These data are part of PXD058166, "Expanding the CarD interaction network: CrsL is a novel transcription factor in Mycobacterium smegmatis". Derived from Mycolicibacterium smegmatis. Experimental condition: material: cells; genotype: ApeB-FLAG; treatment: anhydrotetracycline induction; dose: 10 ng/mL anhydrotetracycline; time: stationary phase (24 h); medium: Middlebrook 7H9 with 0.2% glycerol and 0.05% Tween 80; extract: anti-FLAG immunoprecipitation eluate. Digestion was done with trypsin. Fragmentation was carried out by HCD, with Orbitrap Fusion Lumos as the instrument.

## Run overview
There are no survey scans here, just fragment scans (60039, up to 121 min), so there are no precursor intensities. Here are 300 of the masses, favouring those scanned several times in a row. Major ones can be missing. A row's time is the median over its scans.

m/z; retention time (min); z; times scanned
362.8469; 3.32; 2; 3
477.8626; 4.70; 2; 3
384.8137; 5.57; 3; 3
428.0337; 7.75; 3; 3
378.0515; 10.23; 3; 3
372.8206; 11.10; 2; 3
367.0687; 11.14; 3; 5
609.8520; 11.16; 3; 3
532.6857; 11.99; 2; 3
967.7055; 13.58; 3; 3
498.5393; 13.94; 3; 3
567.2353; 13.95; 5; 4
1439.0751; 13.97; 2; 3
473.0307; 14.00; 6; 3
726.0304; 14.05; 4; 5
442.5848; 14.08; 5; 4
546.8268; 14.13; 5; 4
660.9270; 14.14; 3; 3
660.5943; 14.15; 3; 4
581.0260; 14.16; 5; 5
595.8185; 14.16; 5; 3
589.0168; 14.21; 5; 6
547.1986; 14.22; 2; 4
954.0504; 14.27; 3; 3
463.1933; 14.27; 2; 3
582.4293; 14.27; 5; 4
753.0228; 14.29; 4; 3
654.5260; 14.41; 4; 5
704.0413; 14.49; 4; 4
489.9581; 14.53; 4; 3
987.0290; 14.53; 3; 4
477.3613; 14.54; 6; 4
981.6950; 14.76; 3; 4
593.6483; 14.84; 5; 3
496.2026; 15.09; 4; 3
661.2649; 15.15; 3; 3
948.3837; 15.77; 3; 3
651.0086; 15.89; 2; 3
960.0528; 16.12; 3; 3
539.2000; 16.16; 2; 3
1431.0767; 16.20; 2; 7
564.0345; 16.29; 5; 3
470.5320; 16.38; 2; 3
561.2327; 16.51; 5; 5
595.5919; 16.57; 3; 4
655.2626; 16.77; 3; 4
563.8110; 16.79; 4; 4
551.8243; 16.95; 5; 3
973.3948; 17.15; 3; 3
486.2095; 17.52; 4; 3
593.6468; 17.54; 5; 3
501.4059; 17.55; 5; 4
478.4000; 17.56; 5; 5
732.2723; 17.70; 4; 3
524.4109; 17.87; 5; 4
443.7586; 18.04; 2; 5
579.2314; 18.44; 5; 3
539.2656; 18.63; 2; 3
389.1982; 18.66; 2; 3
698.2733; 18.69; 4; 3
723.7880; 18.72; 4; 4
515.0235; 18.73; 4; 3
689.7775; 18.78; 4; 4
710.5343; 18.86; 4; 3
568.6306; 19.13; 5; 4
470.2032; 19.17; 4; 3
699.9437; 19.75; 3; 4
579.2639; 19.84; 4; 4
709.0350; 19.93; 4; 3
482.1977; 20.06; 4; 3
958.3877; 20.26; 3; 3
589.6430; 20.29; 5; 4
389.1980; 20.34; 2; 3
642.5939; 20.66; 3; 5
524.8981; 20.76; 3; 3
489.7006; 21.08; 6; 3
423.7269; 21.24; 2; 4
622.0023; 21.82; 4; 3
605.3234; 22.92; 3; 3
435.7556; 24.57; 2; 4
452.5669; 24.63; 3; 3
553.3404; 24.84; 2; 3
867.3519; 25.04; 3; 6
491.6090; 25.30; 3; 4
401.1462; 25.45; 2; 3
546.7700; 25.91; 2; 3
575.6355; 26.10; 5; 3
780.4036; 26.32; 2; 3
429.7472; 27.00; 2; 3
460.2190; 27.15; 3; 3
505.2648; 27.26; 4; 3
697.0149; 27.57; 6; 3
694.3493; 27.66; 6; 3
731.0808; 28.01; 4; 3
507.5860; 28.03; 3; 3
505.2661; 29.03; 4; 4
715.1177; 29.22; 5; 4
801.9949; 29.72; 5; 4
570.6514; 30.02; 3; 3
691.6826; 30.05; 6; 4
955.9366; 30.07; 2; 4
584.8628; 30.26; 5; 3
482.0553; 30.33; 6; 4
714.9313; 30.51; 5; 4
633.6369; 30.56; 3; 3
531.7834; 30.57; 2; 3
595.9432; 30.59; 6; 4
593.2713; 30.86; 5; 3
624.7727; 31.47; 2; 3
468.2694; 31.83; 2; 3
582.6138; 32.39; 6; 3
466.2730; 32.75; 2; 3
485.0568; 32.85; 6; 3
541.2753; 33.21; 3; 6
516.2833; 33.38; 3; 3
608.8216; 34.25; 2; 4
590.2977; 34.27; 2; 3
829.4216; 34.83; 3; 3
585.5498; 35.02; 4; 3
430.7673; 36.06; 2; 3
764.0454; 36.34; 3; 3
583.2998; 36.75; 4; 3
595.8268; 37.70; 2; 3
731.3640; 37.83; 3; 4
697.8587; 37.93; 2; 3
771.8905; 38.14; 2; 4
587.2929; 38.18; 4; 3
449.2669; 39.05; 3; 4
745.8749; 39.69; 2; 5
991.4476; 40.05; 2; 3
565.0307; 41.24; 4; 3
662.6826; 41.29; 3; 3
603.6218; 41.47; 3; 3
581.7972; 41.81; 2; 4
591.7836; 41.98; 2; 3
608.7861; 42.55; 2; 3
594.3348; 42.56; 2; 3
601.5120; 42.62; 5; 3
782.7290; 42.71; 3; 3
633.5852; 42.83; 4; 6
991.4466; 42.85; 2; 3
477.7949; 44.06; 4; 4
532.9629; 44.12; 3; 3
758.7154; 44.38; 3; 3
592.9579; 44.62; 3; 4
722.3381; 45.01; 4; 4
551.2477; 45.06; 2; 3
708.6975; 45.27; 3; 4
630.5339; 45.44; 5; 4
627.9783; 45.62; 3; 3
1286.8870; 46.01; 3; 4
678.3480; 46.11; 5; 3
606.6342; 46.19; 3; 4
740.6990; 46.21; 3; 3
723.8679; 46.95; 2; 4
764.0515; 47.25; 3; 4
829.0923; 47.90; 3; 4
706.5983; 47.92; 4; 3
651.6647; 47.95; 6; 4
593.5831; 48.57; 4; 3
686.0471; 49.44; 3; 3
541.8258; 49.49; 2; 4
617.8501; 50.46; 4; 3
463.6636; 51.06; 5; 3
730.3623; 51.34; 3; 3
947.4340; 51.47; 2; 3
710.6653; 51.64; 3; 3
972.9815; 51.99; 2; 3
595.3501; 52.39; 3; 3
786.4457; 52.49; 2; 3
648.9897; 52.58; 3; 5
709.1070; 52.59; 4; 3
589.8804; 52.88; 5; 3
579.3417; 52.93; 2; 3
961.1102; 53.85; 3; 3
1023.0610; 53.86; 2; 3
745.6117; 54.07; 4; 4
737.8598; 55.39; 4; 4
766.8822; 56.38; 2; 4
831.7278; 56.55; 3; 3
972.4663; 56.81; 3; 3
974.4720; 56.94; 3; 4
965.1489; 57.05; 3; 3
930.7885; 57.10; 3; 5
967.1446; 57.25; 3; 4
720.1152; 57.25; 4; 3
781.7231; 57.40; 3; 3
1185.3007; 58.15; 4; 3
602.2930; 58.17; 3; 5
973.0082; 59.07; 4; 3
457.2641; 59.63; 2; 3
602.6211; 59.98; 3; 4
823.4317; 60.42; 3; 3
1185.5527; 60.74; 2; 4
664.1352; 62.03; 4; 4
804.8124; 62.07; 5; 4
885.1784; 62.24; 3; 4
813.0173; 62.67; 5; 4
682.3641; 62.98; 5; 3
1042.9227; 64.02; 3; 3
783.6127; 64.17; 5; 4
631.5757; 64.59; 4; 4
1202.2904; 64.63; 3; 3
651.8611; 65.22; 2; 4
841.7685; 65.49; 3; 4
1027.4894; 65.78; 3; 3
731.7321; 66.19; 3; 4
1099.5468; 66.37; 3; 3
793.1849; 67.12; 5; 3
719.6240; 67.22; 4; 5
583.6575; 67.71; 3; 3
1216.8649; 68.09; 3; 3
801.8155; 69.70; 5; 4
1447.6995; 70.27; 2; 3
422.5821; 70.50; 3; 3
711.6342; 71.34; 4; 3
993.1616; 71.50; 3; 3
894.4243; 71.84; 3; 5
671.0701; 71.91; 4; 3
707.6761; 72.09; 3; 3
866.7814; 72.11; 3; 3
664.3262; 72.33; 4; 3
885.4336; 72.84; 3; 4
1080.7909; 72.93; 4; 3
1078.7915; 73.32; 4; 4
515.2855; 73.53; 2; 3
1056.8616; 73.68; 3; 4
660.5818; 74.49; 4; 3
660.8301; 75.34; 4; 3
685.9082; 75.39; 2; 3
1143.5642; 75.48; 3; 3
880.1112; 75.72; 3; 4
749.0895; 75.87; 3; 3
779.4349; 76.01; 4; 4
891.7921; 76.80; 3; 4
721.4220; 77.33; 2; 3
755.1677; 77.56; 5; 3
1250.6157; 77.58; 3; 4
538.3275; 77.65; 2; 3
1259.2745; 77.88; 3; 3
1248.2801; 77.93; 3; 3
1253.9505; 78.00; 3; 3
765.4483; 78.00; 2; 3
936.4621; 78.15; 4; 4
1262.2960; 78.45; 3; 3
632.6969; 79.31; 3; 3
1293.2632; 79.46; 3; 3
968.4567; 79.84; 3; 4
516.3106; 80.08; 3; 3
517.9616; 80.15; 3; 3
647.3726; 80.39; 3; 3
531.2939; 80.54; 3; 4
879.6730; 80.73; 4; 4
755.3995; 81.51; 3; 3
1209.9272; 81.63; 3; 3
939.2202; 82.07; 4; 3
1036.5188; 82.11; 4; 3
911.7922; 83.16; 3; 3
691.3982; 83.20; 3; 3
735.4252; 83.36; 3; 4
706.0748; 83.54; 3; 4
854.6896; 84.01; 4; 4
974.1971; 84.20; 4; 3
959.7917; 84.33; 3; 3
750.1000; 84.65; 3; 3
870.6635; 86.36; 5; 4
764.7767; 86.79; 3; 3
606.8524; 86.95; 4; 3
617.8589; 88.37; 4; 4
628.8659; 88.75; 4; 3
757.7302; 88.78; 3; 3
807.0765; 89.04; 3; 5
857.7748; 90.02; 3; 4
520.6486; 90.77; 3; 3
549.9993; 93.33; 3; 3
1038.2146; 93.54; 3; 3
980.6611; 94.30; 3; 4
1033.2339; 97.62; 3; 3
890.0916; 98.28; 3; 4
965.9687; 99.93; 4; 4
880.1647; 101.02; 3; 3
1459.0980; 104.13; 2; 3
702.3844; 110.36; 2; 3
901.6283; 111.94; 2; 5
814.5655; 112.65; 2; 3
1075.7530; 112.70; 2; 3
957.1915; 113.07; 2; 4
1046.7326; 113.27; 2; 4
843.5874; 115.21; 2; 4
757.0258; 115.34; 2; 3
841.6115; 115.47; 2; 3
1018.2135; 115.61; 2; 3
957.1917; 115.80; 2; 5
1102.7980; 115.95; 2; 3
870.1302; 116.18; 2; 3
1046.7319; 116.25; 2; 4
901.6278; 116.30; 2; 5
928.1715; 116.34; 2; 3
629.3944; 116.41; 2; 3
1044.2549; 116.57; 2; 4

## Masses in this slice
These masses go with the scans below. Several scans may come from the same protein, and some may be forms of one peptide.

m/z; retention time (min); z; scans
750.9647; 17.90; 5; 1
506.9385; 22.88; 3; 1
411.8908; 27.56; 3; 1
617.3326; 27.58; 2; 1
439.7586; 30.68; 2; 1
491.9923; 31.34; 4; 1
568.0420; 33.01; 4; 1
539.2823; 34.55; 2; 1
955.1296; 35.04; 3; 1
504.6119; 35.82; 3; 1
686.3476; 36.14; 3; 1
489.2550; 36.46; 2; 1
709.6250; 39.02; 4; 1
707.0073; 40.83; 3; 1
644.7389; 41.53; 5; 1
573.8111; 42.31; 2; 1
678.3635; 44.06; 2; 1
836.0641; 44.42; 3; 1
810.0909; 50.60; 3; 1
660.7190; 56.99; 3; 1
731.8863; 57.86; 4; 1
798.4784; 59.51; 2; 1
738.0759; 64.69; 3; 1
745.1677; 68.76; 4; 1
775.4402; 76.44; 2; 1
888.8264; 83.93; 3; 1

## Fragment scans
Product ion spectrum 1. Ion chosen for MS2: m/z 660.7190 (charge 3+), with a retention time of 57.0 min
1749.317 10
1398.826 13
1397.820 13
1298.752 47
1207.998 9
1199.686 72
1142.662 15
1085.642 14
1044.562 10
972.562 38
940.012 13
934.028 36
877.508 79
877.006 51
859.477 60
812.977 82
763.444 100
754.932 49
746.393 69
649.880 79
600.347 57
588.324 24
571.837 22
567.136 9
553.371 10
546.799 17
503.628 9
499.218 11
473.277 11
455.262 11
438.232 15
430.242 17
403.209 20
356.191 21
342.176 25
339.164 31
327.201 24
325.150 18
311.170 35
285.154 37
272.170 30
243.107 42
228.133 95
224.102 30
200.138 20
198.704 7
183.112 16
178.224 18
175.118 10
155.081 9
Rank 1: INGAVQVVGGLLLASGKMPR
Estimated probability: 99%
Labelled peaks: 763.44 = y15++, 228.13 = b2+, 812.98 = y16++, 649.88 = y13++, 877.51 = y18++ 13C, 1199.69 = y12+, 746.39 = y7+, 859.48 = y8+, 600.35 = y12++, 877.01 = y18++, 754.93 = y15-NH3++, 1298.75 = y13+, 243.11 = NGA internal, 972.56 = y9+, 285.15 = b3+, 934.03 = y19++, 339.16 = b4-NH3+, 272.17 = y2+, 342.18 = NGAV internal, 327.20 = VQV internal, 588.32 = y5+, 571.84 = y11++, 356.19 = b4+, 403.21 = y3+, 200.14 = a2+, 430.24 = y8++, 1142.66 = y11+, 438.23 = b5-NH3+, 1085.64 = y10+, 1398.83 = y14+ 13C, 1397.82 = y14+, 455.26 = b5+, 175.12 = y1+

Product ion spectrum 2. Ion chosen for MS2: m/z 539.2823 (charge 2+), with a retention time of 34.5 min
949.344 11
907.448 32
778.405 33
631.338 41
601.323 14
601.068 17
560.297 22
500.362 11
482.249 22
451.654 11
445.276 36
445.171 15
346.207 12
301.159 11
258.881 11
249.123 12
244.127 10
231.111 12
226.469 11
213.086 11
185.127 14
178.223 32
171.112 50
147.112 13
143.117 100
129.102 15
Rank 1: GLEFADVAQK
Estimated probability: 99%
Labelled peaks: 143.12 = a2+, 171.11 = b2+, 631.34 = y6+, 445.28 = y4+, 778.41 = y7+, 907.45 = y8+, 560.30 = y5+, 129.10 = y1-H2O+, 147.11 = y1+, 346.21 = y3+

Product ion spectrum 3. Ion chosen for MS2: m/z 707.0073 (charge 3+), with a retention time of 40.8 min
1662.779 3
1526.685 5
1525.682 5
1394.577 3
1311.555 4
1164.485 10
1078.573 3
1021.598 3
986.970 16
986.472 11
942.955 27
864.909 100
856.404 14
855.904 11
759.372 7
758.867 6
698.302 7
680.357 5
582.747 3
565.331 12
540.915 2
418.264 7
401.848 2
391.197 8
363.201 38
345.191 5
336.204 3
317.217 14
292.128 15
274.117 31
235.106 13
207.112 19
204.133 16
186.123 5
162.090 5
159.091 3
Rank 1: unassigned

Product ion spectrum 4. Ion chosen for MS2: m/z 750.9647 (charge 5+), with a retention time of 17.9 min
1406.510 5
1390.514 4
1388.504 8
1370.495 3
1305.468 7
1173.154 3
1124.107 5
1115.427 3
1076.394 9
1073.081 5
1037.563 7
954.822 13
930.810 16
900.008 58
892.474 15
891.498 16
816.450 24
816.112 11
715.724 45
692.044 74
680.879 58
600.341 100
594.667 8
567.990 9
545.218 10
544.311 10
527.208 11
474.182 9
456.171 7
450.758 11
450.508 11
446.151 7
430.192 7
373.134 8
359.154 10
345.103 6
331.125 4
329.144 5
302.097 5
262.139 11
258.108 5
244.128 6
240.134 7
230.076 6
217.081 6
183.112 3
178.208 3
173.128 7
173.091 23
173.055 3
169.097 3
Rank 1: TAADDASEEADGGDTVTASSTPAAAKPAPGARPARPSGAR
Estimated probability: 90%
Labelled peaks: 600.34 = y19+++, 692.04 = y22+++, 680.88 = y14++, 900.01 = y19++, 715.72 = y23+++, 816.45 = y26+++ 13C, 173.09 = b2+, 930.81 = y30+++, 891.50 = y19-NH3++, 892.47 = y29+++, 816.11 = y26+++, 527.21 = b6-H2O+, 544.31 = y17+++, 545.22 = b6+, 359.15 = b4+, 474.18 = b5+, 1076.39 = b11+, 567.99 = y18+++, 1388.50 = b15-H2O+, 373.13 = AADD internal, 1305.47 = b14+, 240.13 = PAA internal, 1037.56 = y22++, 456.17 = b5-H2O+, 244.13 = b3+, 217.08 = SE internal, 230.08 = DGG internal, 345.10 = DGGD internal, 1406.51 = b15+, 258.11 = AAD internal, 302.10 = ADD internal, 1073.08 = y23++, 331.13 = GGDT internal, 169.10 = PA internal, 173.06 = DG internal

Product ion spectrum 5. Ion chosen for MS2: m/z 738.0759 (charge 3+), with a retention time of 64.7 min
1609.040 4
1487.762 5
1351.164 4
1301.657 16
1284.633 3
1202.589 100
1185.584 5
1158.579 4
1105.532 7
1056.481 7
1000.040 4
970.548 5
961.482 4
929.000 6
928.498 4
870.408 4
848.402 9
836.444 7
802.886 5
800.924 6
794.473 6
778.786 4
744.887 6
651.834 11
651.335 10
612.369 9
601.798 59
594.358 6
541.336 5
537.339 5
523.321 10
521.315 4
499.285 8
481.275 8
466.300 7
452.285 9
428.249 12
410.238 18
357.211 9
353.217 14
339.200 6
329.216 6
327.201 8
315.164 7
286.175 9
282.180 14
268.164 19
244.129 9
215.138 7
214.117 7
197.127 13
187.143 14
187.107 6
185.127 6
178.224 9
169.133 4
Rank 1: LTAAALALSVVPGSLGSHSFWK
Estimated probability: 99%
Labelled peaks: 1202.59 = y11+, 601.80 = y11++, 268.16 = b3-H2O+, 410.24 = b5-H2O+, 1301.66 = y12+, 187.14 = a2+, 353.22 = VVPG internal, 197.13 = b2-H2O+, 428.25 = b5+, 651.83 = y12++ 13C, 523.32 = b6-H2O+, 651.34 = y12++, 286.18 = b3+, 612.37 = b7+, 357.21 = b4+, 848.40 = y7+, 244.13 = TAA internal, 327.20 = AAAL internal, 214.12 = AAA internal, 315.16 = TAAA internal, 215.14 = b2+, 836.44 = y16++, 1105.53 = y10+, 185.13 = AL internal, 794.47 = b9-H2O+, 339.20 = b4-H2O+, 800.92 = y15++, 329.22 = a4+, 929.00 = y18++ 13C, 187.11 = SV internal, 594.36 = b7-H2O+, 1487.76 = y14+, 541.34 = b6+, 961.48 = y8+, 928.50 = y18++, 1284.63 = y12-NH3+

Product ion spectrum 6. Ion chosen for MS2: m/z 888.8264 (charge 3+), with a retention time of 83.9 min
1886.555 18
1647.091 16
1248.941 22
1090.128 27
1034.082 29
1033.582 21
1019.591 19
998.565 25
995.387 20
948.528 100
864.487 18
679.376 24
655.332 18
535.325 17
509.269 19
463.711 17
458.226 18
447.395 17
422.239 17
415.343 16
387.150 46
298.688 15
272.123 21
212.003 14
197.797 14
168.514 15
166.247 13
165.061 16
Rank 1: DGVDVLAVPATGLTHDVLLVAVGSFAK
Estimated probability: 90%
Labelled peaks: 948.53 = y19++, 387.15 = b4+, 1034.08 = y21++ 13C, 1090.13 = y22++, 679.38 = y7+, 272.12 = b3+, 1033.58 = y21++, 509.27 = y5+, 864.49 = y17++

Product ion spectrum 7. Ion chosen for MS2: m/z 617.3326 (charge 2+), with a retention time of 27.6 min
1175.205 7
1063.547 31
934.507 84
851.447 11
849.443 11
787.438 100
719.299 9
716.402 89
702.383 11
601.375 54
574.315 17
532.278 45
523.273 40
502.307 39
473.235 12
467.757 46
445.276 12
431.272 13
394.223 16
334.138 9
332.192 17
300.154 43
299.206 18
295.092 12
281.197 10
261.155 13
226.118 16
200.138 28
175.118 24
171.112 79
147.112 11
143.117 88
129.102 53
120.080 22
Relative to scan 2, the neutral mass is about 156.10 Da heavier. The peaks in common include that scan's b2+. Moved by the same mass: that scan's y3+ to 502.31 (y4+ here), y4+ to 601.38 (y5+ here), y5+ to 716.40 (y6+ here), y6+ to 787.44 (y7+ here), y7+ to 934.51 (y8+ here).
Rank 1: GLEFADVAQKR
Estimated probability: 99%
Labelled peaks: 787.44 = y7+, 716.40 = y6+, 143.12 = a2+, 934.51 = y8+, 171.11 = b2+, 601.38 = y5+, 467.76 = y8++, 532.28 = y9++, 300.15 = b3+, 523.27 = y9-H2O++, 502.31 = y4+, 1063.55 = y9+, 175.12 = y1+, 120.08 = Imm-F, 394.22 = y7++, 431.27 = y3+, 334.14 = FAD internal

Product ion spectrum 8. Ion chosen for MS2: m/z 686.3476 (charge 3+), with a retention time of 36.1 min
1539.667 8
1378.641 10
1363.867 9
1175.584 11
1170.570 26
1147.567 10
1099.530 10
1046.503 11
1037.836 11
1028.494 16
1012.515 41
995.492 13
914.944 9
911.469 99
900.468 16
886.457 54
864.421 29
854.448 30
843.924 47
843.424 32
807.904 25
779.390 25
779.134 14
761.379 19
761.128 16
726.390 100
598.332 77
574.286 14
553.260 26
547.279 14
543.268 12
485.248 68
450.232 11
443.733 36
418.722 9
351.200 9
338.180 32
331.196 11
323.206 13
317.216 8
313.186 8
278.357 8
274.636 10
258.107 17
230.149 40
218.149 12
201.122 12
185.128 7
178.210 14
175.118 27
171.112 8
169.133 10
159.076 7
Rank 1: GAELAETAREAAPELAETAR with an M+1 precursor
Estimated probability: 90%
Labelled peaks: 886.46 = y8+, 843.92 = y16++ 13C, 443.73 = y8++, 843.42 = y16++, 175.12 = y1+, 1170.57 = b12+, 553.26 = b6-H2O+, 807.90 = y15++, 258.11 = b3+, 1028.49 = b10+, 547.28 = y5+, 450.23 = b9++, 1099.53 = b11+, 1378.64 = b14-H2O+

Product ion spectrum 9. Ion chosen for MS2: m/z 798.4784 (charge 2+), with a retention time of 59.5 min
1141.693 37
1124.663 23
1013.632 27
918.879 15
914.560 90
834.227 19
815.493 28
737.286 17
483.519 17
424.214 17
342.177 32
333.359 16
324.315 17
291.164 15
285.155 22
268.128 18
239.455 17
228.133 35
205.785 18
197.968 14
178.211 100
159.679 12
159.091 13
Against scan 1, the neutral mass is about 384.19 Da lighter. Shared peaks include scan 1's b2+ and b3+. Moved by the same mass: scan 1's y12+ to 815.49 (y9+ here), y13+ to 914.56 (y10+ here), y14+ to 1013.63 (y11+ here).
Rank 1: INGAVQVVGGLLLASGK
Estimated probability: 90%
Labelled peaks: 914.56 = y10+, 1141.69 = y12+, 228.13 = b2+, 342.18 = NGAV internal, 815.49 = y9+, 1013.63 = y11+, 1124.66 = y12-NH3+, 285.16 = b3+, 268.13 = b3-NH3+, 291.16 = y3+

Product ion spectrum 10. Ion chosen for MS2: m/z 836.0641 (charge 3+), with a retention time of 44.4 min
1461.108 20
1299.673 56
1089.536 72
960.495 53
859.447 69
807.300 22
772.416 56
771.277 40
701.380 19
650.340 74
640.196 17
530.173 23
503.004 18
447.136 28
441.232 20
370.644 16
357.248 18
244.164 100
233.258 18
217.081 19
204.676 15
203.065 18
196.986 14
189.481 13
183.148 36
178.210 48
Rank 1: DDDTTSTAVEATPIETSADSAALPK
Estimated probability: 90%
Labelled peaks: 244.16 = y2+, 650.34 = y13++, 1089.54 = y11+, 859.45 = y9+, 1299.67 = y13+, 772.42 = y8+, 960.50 = y10+, 447.14 = b4+, 530.17 = b5-H2O+, 807.30 = b8+, 441.23 = TPIE internal, 701.38 = y7+, 217.08 = DT internal, 357.25 = y3+, 203.07 = a2+

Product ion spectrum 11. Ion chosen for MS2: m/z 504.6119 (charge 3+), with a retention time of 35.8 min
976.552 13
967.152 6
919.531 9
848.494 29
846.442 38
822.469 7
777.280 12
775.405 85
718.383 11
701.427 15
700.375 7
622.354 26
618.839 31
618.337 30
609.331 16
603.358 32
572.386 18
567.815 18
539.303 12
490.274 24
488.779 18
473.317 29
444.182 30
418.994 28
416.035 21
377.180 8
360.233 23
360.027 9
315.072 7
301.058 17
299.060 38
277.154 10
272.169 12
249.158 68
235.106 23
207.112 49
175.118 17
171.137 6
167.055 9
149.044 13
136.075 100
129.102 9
Rank 1: LYTGTGAFEVIGKR
Estimated probability: 99%
Labelled peaks: 136.08 = Imm-Y, 249.16 = a2+, 618.84 = y12++ 13C, 618.34 = y12++, 848.49 = y7+, 473.32 = y4+, 360.23 = y3+, 572.39 = y5+, 567.82 = y11++, 488.78 = y9++, 175.12 = y1+, 609.33 = y12-H2O++, 701.43 = y6+, 976.55 = y9+, 539.30 = y10++, 277.15 = b2+, 919.53 = y8+, 377.18 = TGAF internal
Likely interfering peptide: YAGDLAFPR (2+), giving 235.11 = b2+, 272.17 = y2+, 490.27 = y4+, 603.36 = y5+, 718.38 = y6+, 775.41 = y7+, 846.44 = y8+

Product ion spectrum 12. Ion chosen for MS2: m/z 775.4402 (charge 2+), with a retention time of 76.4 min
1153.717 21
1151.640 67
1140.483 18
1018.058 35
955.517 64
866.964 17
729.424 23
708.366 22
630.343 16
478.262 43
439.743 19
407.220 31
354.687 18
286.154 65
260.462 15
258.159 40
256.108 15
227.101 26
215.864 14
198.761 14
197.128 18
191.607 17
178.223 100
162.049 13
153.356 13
Rank 1: WVLPVPEALADLAR
Estimated probability: 90%
Labelled peaks: 1151.64 = y11+, 286.15 = b2+, 955.52 = y9+, 478.26 = y9++, 258.16 = a2+, 227.10 = PE internal, 729.42 = y7+, 197.13 = PV internal

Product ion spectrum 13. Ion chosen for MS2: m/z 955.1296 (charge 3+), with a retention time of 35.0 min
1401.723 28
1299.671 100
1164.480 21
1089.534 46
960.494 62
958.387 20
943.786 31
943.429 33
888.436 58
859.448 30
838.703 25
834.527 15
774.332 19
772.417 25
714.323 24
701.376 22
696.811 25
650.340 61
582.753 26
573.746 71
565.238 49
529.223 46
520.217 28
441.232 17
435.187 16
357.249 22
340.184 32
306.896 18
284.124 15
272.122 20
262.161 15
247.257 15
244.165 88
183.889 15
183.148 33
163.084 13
Against scan 10, the neutral mass is about 357.20 Da heavier. The peaks in common include that scan's y3+, y7+, y8+, y9+, y10+, y11+, y13+ and y13++.
Rank 1: QTKDDDTTSTAVEATPIETSADSAALPK
Estimated probability: 90%
Labelled peaks: 1299.67 = y13+, 244.17 = y2+, 573.75 = b11-H2O++, 960.49 = y10+, 650.34 = y13++, 1089.53 = y11+, 943.43 = b18-H2O++, 340.18 = PIE internal, 859.45 = y9+, 582.75 = b11++, 772.42 = y8+, 696.81 = b13++, 701.38 = y7+, 357.25 = y3+, 774.33 = b15-NH3++, 441.23 = TPIE internal

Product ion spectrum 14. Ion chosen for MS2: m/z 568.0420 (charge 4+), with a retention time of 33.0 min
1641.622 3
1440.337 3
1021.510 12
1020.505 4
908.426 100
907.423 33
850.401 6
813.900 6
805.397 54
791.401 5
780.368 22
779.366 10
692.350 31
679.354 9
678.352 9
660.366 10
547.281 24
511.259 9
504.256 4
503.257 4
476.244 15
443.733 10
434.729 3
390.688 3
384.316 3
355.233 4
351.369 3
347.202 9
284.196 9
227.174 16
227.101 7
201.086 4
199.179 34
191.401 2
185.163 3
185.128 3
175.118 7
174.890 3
Rank 1: GRGAELAETAREAAPELAETAR
Estimated probability: 90%
Labelled peaks: 805.40 = b16++, 692.35 = b14++, 547.28 = y5+, 476.24 = y4+, 660.37 = y6+, 443.73 = y8++, 347.20 = y3+, 175.12 = y1+, 434.73 = y8-H2O++
Likely interfering peptide: ILGAFEQAER (2+), giving 227.17 = b2+, 284.20 = b3+, 355.23 = b4+, 503.26 = y4+, 779.37 = y6+, 850.40 = y7+, 907.42 = y8+, 1020.51 = y9+

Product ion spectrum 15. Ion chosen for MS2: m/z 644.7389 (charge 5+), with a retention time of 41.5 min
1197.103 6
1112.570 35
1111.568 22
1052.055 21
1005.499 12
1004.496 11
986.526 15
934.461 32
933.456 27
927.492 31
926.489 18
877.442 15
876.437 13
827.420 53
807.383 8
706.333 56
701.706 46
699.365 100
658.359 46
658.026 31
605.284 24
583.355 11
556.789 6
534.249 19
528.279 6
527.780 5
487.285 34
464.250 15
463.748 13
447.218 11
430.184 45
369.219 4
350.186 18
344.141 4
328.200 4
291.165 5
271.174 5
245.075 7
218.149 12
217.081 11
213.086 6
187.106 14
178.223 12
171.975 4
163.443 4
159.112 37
Rank 1: GVDALRNPKPAADAARPTLGMMSSLPDPVGSK
Estimated probability: 60%
Labelled peaks: 699.37 = y7+, 658.36 = b20+++ 13C, 701.71 = b21+++, 487.29 = y5+, 658.03 = b20+++, 1052.06 = b21++, 350.19 = y7++, 187.11 = y4-NH3++, 291.17 = y3+
Likely interfering peptide: RAELLDEVAGGITASGGDAK (3+), giving 218.15 = y2+, 447.22 = y5+, 534.25 = y6+, 583.36 = b5+, 605.28 = y7+, 706.33 = y8+, 827.42 = b7+, 876.44 = y10+, 926.49 = b8+, 933.46 = y11+, 1004.50 = y12+, 1111.57 = b11+

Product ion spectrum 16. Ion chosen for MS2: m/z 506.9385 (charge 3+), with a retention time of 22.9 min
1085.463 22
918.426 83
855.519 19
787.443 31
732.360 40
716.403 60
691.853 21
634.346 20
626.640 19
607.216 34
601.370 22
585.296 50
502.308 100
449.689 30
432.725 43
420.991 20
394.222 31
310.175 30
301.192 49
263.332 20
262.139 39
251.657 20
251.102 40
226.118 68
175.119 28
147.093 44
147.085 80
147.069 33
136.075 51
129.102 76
Relative to scan 7, the neutral mass is about 285.14 Da heavier. The peaks in common include scan 7's y1+, y4+, y5+, y6+, y7+ and y7++. Moved by the same mass: that scan's b3+ to 585.30 (b5+ here).
Rank 1: ERGLEFADVAQKR
Estimated probability: 99%
Labelled peaks: 502.31 = y4+, 918.43 = b8+, 716.40 = y6+, 585.30 = b5+, 301.19 = y5++, 732.36 = b6+, 394.22 = y7++, 787.44 = y7+, 175.12 = y1+, 601.37 = y5+, 251.66 = y4++

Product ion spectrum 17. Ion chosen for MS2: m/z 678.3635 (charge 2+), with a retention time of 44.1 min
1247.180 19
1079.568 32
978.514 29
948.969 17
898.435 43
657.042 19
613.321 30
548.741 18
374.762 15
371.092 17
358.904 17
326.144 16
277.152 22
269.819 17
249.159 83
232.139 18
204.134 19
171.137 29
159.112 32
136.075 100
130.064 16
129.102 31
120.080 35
Rank 1: LYTGTGAFEVIGK
Estimated probability: 90%
Labelled peaks: 136.08 = Imm-Y, 249.16 = a2+, 120.08 = Imm-F, 1079.57 = y11+, 129.10 = y1-H2O+, 613.32 = y12-NH3++, 978.51 = y10+, 277.15 = b2+, 204.13 = y2+

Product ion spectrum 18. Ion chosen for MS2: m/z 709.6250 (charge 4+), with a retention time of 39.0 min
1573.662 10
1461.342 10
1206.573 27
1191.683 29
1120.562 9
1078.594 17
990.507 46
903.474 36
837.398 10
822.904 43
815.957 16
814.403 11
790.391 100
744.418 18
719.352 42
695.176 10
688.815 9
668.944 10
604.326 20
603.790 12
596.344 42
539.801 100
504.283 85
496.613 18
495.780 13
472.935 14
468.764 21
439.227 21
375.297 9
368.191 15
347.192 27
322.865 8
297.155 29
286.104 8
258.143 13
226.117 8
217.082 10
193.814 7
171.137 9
Rank 1: AAHKVTASVAAALPAGAAASESIADSAVAEK
Estimated probability: 90%
Labelled peaks: 539.80 = b12++, 790.39 = y8+, 504.28 = b11++, 990.51 = y10+, 822.90 = y18++, 719.35 = y7+, 596.34 = b13++, 903.47 = y9+, 1191.68 = b13+, 297.16 = PAGA internal, 1206.57 = y12+, 347.19 = y3+, 468.76 = b10++, 439.23 = PAGAAA internal, 604.33 = y6+, 496.61 = b17+++, 744.42 = b17++, 1078.59 = b12+, 368.19 = PAGAA internal, 472.94 = b16+++, 258.14 = y2-H2O+, 603.79 = y12++, 217.08 = SE internal, 226.12 = PAG internal

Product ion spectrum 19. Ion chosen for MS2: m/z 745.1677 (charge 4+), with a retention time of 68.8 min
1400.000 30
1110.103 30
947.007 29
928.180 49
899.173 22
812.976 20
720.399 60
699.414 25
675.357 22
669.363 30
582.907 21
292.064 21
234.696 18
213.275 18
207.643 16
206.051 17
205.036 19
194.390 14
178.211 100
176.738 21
Rank 1: VPSDAETVAKINGAVQVVGGLLLASGKMPR
Estimated probability: 60%
Labelled peaks: 720.40 = y29++++, 947.01 = b20++, 699.41 = y14++, 675.36 = y6+, 812.98 = y16++

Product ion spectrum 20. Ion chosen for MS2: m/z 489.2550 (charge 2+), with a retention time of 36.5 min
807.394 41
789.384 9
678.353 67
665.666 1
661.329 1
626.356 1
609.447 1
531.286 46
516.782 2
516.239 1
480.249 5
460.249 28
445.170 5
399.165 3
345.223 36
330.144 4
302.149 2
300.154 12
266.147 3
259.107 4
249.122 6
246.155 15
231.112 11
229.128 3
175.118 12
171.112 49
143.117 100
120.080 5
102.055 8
Rank 1: GLEFADVAR
Estimated probability: 99%
Labelled peaks: 143.12 = a2+, 678.35 = y6+, 171.11 = b2+, 531.29 = y5+, 807.39 = y7+, 345.22 = y3+, 460.25 = y4+, 246.16 = y2+, 300.15 = b3+, 175.12 = y1+, 789.38 = y7-H2O+, 102.06 = Imm-E, 480.25 = parent-H2O++, 120.08 = Imm-F, 266.15 = y5++, 229.13 = y2-NH3+, 661.33 = y6-NH3+

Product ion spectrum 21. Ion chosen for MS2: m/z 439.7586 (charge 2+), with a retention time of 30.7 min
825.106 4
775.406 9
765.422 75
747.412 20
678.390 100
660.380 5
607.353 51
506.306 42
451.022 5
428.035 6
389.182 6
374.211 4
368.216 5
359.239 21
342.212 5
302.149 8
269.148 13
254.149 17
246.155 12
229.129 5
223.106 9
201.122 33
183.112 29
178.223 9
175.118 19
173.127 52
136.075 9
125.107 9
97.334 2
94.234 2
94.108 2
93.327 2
Rank 1: LSATFIAR
Estimated probability: 99%
Labelled peaks: 678.39 = y6+, 765.42 = y7+, 173.13 = a2+, 607.35 = y5+, 506.31 = y4+, 201.12 = b2+, 183.11 = b2-H2O+, 359.24 = y3+, 747.41 = y7-H2O+, 175.12 = y1+, 254.15 = b3-H2O+, 246.16 = y2+, 342.21 = y3-NH3+, 229.13 = y2-NH3+, 660.38 = y6-H2O+, 374.21 = y7-H2O++

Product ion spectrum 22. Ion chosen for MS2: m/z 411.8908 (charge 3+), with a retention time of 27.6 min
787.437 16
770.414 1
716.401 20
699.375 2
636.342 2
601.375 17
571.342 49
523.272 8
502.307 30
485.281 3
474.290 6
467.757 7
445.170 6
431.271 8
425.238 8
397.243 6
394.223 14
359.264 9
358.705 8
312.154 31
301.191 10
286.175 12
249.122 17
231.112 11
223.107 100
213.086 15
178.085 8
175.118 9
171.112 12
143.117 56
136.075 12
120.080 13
The same neutral mass as scan 7, at another charge and at about the same time. Shared peaks include that scan's y1+, y3+, y4+, y5+, y6+, y7+, y7++ and y8++.
Rank 1: GLEFADVAQKR
Estimated probability: 99%
Labelled peaks: 143.12 = a2+, 502.31 = y4+, 716.40 = y6+, 601.38 = y5+, 787.44 = y7+, 394.22 = y7++, 120.08 = Imm-F, 171.11 = b2+, 301.19 = y5++, 175.12 = y1+, 358.71 = y6++, 523.27 = y9-H2O++, 431.27 = y3+, 467.76 = y8++, 485.28 = y4-NH3+, 699.38 = y6-NH3+, 770.41 = y7-NH3+

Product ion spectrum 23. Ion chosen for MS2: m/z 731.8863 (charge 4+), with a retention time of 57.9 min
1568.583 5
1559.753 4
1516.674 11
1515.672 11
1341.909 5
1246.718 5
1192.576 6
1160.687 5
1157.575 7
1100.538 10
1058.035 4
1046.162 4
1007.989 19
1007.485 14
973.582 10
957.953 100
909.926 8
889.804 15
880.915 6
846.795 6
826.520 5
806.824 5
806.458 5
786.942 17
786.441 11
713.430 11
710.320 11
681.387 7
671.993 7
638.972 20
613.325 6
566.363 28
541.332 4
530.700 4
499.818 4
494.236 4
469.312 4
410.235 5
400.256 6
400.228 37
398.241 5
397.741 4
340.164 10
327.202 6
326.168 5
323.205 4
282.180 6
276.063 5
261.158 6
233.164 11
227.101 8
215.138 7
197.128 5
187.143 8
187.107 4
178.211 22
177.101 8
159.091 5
Against scan 5, this peptide measures about 712.31 Da heavier. Recurring here: that scan's b2+ and b6+. Shifted by that mass, divided by the ion's charge: that scan's y11++ to 957.95 (y17++ here), y12++ to 1007.49 (y18++ here).
Rank 1: LTAAALALSVVPGSLGSHSFWKESDPQR
Estimated probability: 90%
Labelled peaks: 957.95 = y17++, 400.23 = y3+, 638.97 = y17+++, 1007.99 = y18++ 13C, 1007.49 = y18++, 1100.54 = y20++, 187.14 = a2+, 671.99 = y18+++, 215.14 = b2+, 327.20 = AAAL internal, 880.92 = y15++, 1192.58 = y9+, 410.24 = b5-H2O+, 197.13 = b2-H2O+, 159.09 = Imm-W, 187.11 = SV internal, 541.33 = b6+
Likely interfering peptide: DC[+57.0215]GC[+57.0215]KPC[+57.0215]IC[+57.0215]TVPEVSSVFIFPPKPK (4+), giving 276.06 = b2+, 469.31 = y4+, 566.36 = y5+, 713.43 = y6+, 973.58 = y8+, 1246.72 = y11+

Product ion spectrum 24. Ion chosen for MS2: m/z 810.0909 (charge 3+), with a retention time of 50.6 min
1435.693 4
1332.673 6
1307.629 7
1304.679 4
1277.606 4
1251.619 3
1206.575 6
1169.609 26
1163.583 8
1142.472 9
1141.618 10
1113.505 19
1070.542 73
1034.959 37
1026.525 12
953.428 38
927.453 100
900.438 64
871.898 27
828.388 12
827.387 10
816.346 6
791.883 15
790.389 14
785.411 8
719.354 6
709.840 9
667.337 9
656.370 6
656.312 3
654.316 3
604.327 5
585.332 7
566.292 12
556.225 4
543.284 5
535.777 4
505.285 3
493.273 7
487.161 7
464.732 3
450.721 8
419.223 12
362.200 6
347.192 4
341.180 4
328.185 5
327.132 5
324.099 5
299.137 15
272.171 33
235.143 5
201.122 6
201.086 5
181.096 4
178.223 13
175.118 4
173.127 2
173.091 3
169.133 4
Compared with scan 18, the neutral mass is about 407.22 Da lighter. Shared peaks include that scan's y3+, y6+, y7+, y8+ and y12+.
Rank 1: VTASVAAALPAGAAASESIADSAVAEK
Estimated probability: 90%
Labelled peaks: 1070.54 = y24-NH3++, 790.39 = y8+, 1026.53 = y23-H2O++, 201.12 = b2+, 719.35 = y7+, 1206.58 = y12+, 604.33 = y6+, 1277.61 = y13+, 341.18 = b4-H2O+, 347.19 = y3+, 173.13 = a2+

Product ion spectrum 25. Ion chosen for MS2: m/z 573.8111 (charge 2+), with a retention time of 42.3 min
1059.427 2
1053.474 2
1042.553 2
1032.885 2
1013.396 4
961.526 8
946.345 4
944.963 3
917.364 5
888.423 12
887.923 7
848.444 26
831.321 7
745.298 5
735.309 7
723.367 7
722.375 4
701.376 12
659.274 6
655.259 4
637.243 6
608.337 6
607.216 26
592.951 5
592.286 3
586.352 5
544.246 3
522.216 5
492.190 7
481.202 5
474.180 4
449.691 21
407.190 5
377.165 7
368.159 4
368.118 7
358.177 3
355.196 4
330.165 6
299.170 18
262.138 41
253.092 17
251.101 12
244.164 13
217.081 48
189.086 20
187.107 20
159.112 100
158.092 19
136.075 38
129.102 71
Rank 1: NALFDTLQPK
Estimated probability: 99%
Labelled peaks: 129.10 = y1-H2O+, 848.44 = y7+, 158.09 = a2+, 299.17 = b3+, 244.16 = y2+, 701.38 = y6+, 961.53 = y8+, 586.35 = y5+, 355.20 = y3-NH3+

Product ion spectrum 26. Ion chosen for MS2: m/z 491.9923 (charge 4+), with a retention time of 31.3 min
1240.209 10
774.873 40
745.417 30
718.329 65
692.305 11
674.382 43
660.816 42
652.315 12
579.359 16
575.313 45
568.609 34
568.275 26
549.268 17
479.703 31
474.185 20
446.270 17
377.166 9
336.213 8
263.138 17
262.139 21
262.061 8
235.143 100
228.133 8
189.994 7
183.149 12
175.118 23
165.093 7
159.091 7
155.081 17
Rank 1: YVGPIDGHDEHAVESALR
Estimated probability: 99%
Labelled peaks: 235.14 = a2+, 718.33 = y13++, 575.31 = y5+, 674.38 = y6+, 660.82 = y12++, 774.87 = y14++, 568.61 = y16+++ 13C, 745.42 = y7+, 568.28 = y16+++, 175.12 = y1+, 155.08 = GP internal, 446.27 = y4+, 263.14 = b2+, 549.27 = y15+++

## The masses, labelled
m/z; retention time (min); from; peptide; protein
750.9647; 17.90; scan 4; TAADDASEEADGGDTVTASSTPAAAKPAPGARPARPSGAR; secF
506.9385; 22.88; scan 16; ERGLEFADVAQKR; DoxX (I7FDP6)
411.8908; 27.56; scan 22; GLEFADVAQKR; DoxX (I7FDP6)
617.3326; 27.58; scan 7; GLEFADVAQKR; DoxX (I7FDP6)
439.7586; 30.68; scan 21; LSATFIAR; DoxX (I7FDP6)
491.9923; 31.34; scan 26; YVGPIDGHDEHAVESALR; dxs
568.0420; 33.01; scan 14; GRGAELAETAREAAPELAETAR; DoxX (I7FDP6)
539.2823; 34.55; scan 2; GLEFADVAQK; DoxX (I7FDP6)
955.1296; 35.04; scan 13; QTKDDDTTSTAVEATPIETSADSAALPK; secF
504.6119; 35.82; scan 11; LYTGTGAFEVIGKR; secF
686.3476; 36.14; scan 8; GAELAETAREAAPELAETAR with an M+1 precursor; DoxX (I7FDP6)
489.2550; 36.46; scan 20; GLEFADVAR; DoxX (I7FDP6)
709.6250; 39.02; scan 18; AAHKVTASVAAALPAGAAASESIADSAVAEK; DoxX (I7FDP6)
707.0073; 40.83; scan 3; unassigned; -
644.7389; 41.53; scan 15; GVDALRNPKPAADAARPTLGMMSSLPDPVGSK (uncertain); DoxX (I7FDP6), if the peptide is right
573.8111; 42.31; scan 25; NALFDTLQPK; secF
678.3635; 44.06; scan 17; LYTGTGAFEVIGK; secF
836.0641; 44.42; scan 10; DDDTTSTAVEATPIETSADSAALPK; secF
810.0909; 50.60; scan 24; VTASVAAALPAGAAASESIADSAVAEK; DoxX (I7FDP6)
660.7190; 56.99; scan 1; INGAVQVVGGLLLASGKMPR; DoxX (I7FDP6)
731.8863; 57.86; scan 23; LTAAALALSVVPGSLGSHSFWKESDPQR; DoxX (I7FDP6)
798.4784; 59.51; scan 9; INGAVQVVGGLLLASGK; DoxX (I7FDP6)
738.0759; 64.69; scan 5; LTAAALALSVVPGSLGSHSFWK; DoxX (I7FDP6)
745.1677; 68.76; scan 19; VPSDAETVAKINGAVQVVGGLLLASGKMPR (uncertain); DoxX (I7FDP6), if the peptide is right
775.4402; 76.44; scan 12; WVLPVPEALADLAR; dxs
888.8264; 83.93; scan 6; DGVDVLAVPATGLTHDVLLVAVGSFAK; dxs

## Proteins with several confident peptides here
- Scans 1, 2, 5, 7, 8, 9, 14, 16, 18, 20, 21, 22, 23 and 24: 13 peptides of DoxX (MSMEI_3172, I7FDP6). These scans cover residues 2-9, 52-99, 137-167 and 228-271 of its 291 residues. Scans 15 and 19 may belong here too.
- Scans 4, 10, 11, 13, 17 and 25: 6 peptides of Protein-export membrane protein SecF (secF, I7G111). These scans cover residues 14-41, 48-61, 155-164 and 380-419 of its 431 residues.
- Scans 6, 12 and 26: 3 peptides of 1-deoxy-D-xylulose-5-phosphate synthase (dxs, A0QW19). These scans cover residues 246-263, 487-513 and 536-549 of its 638 residues.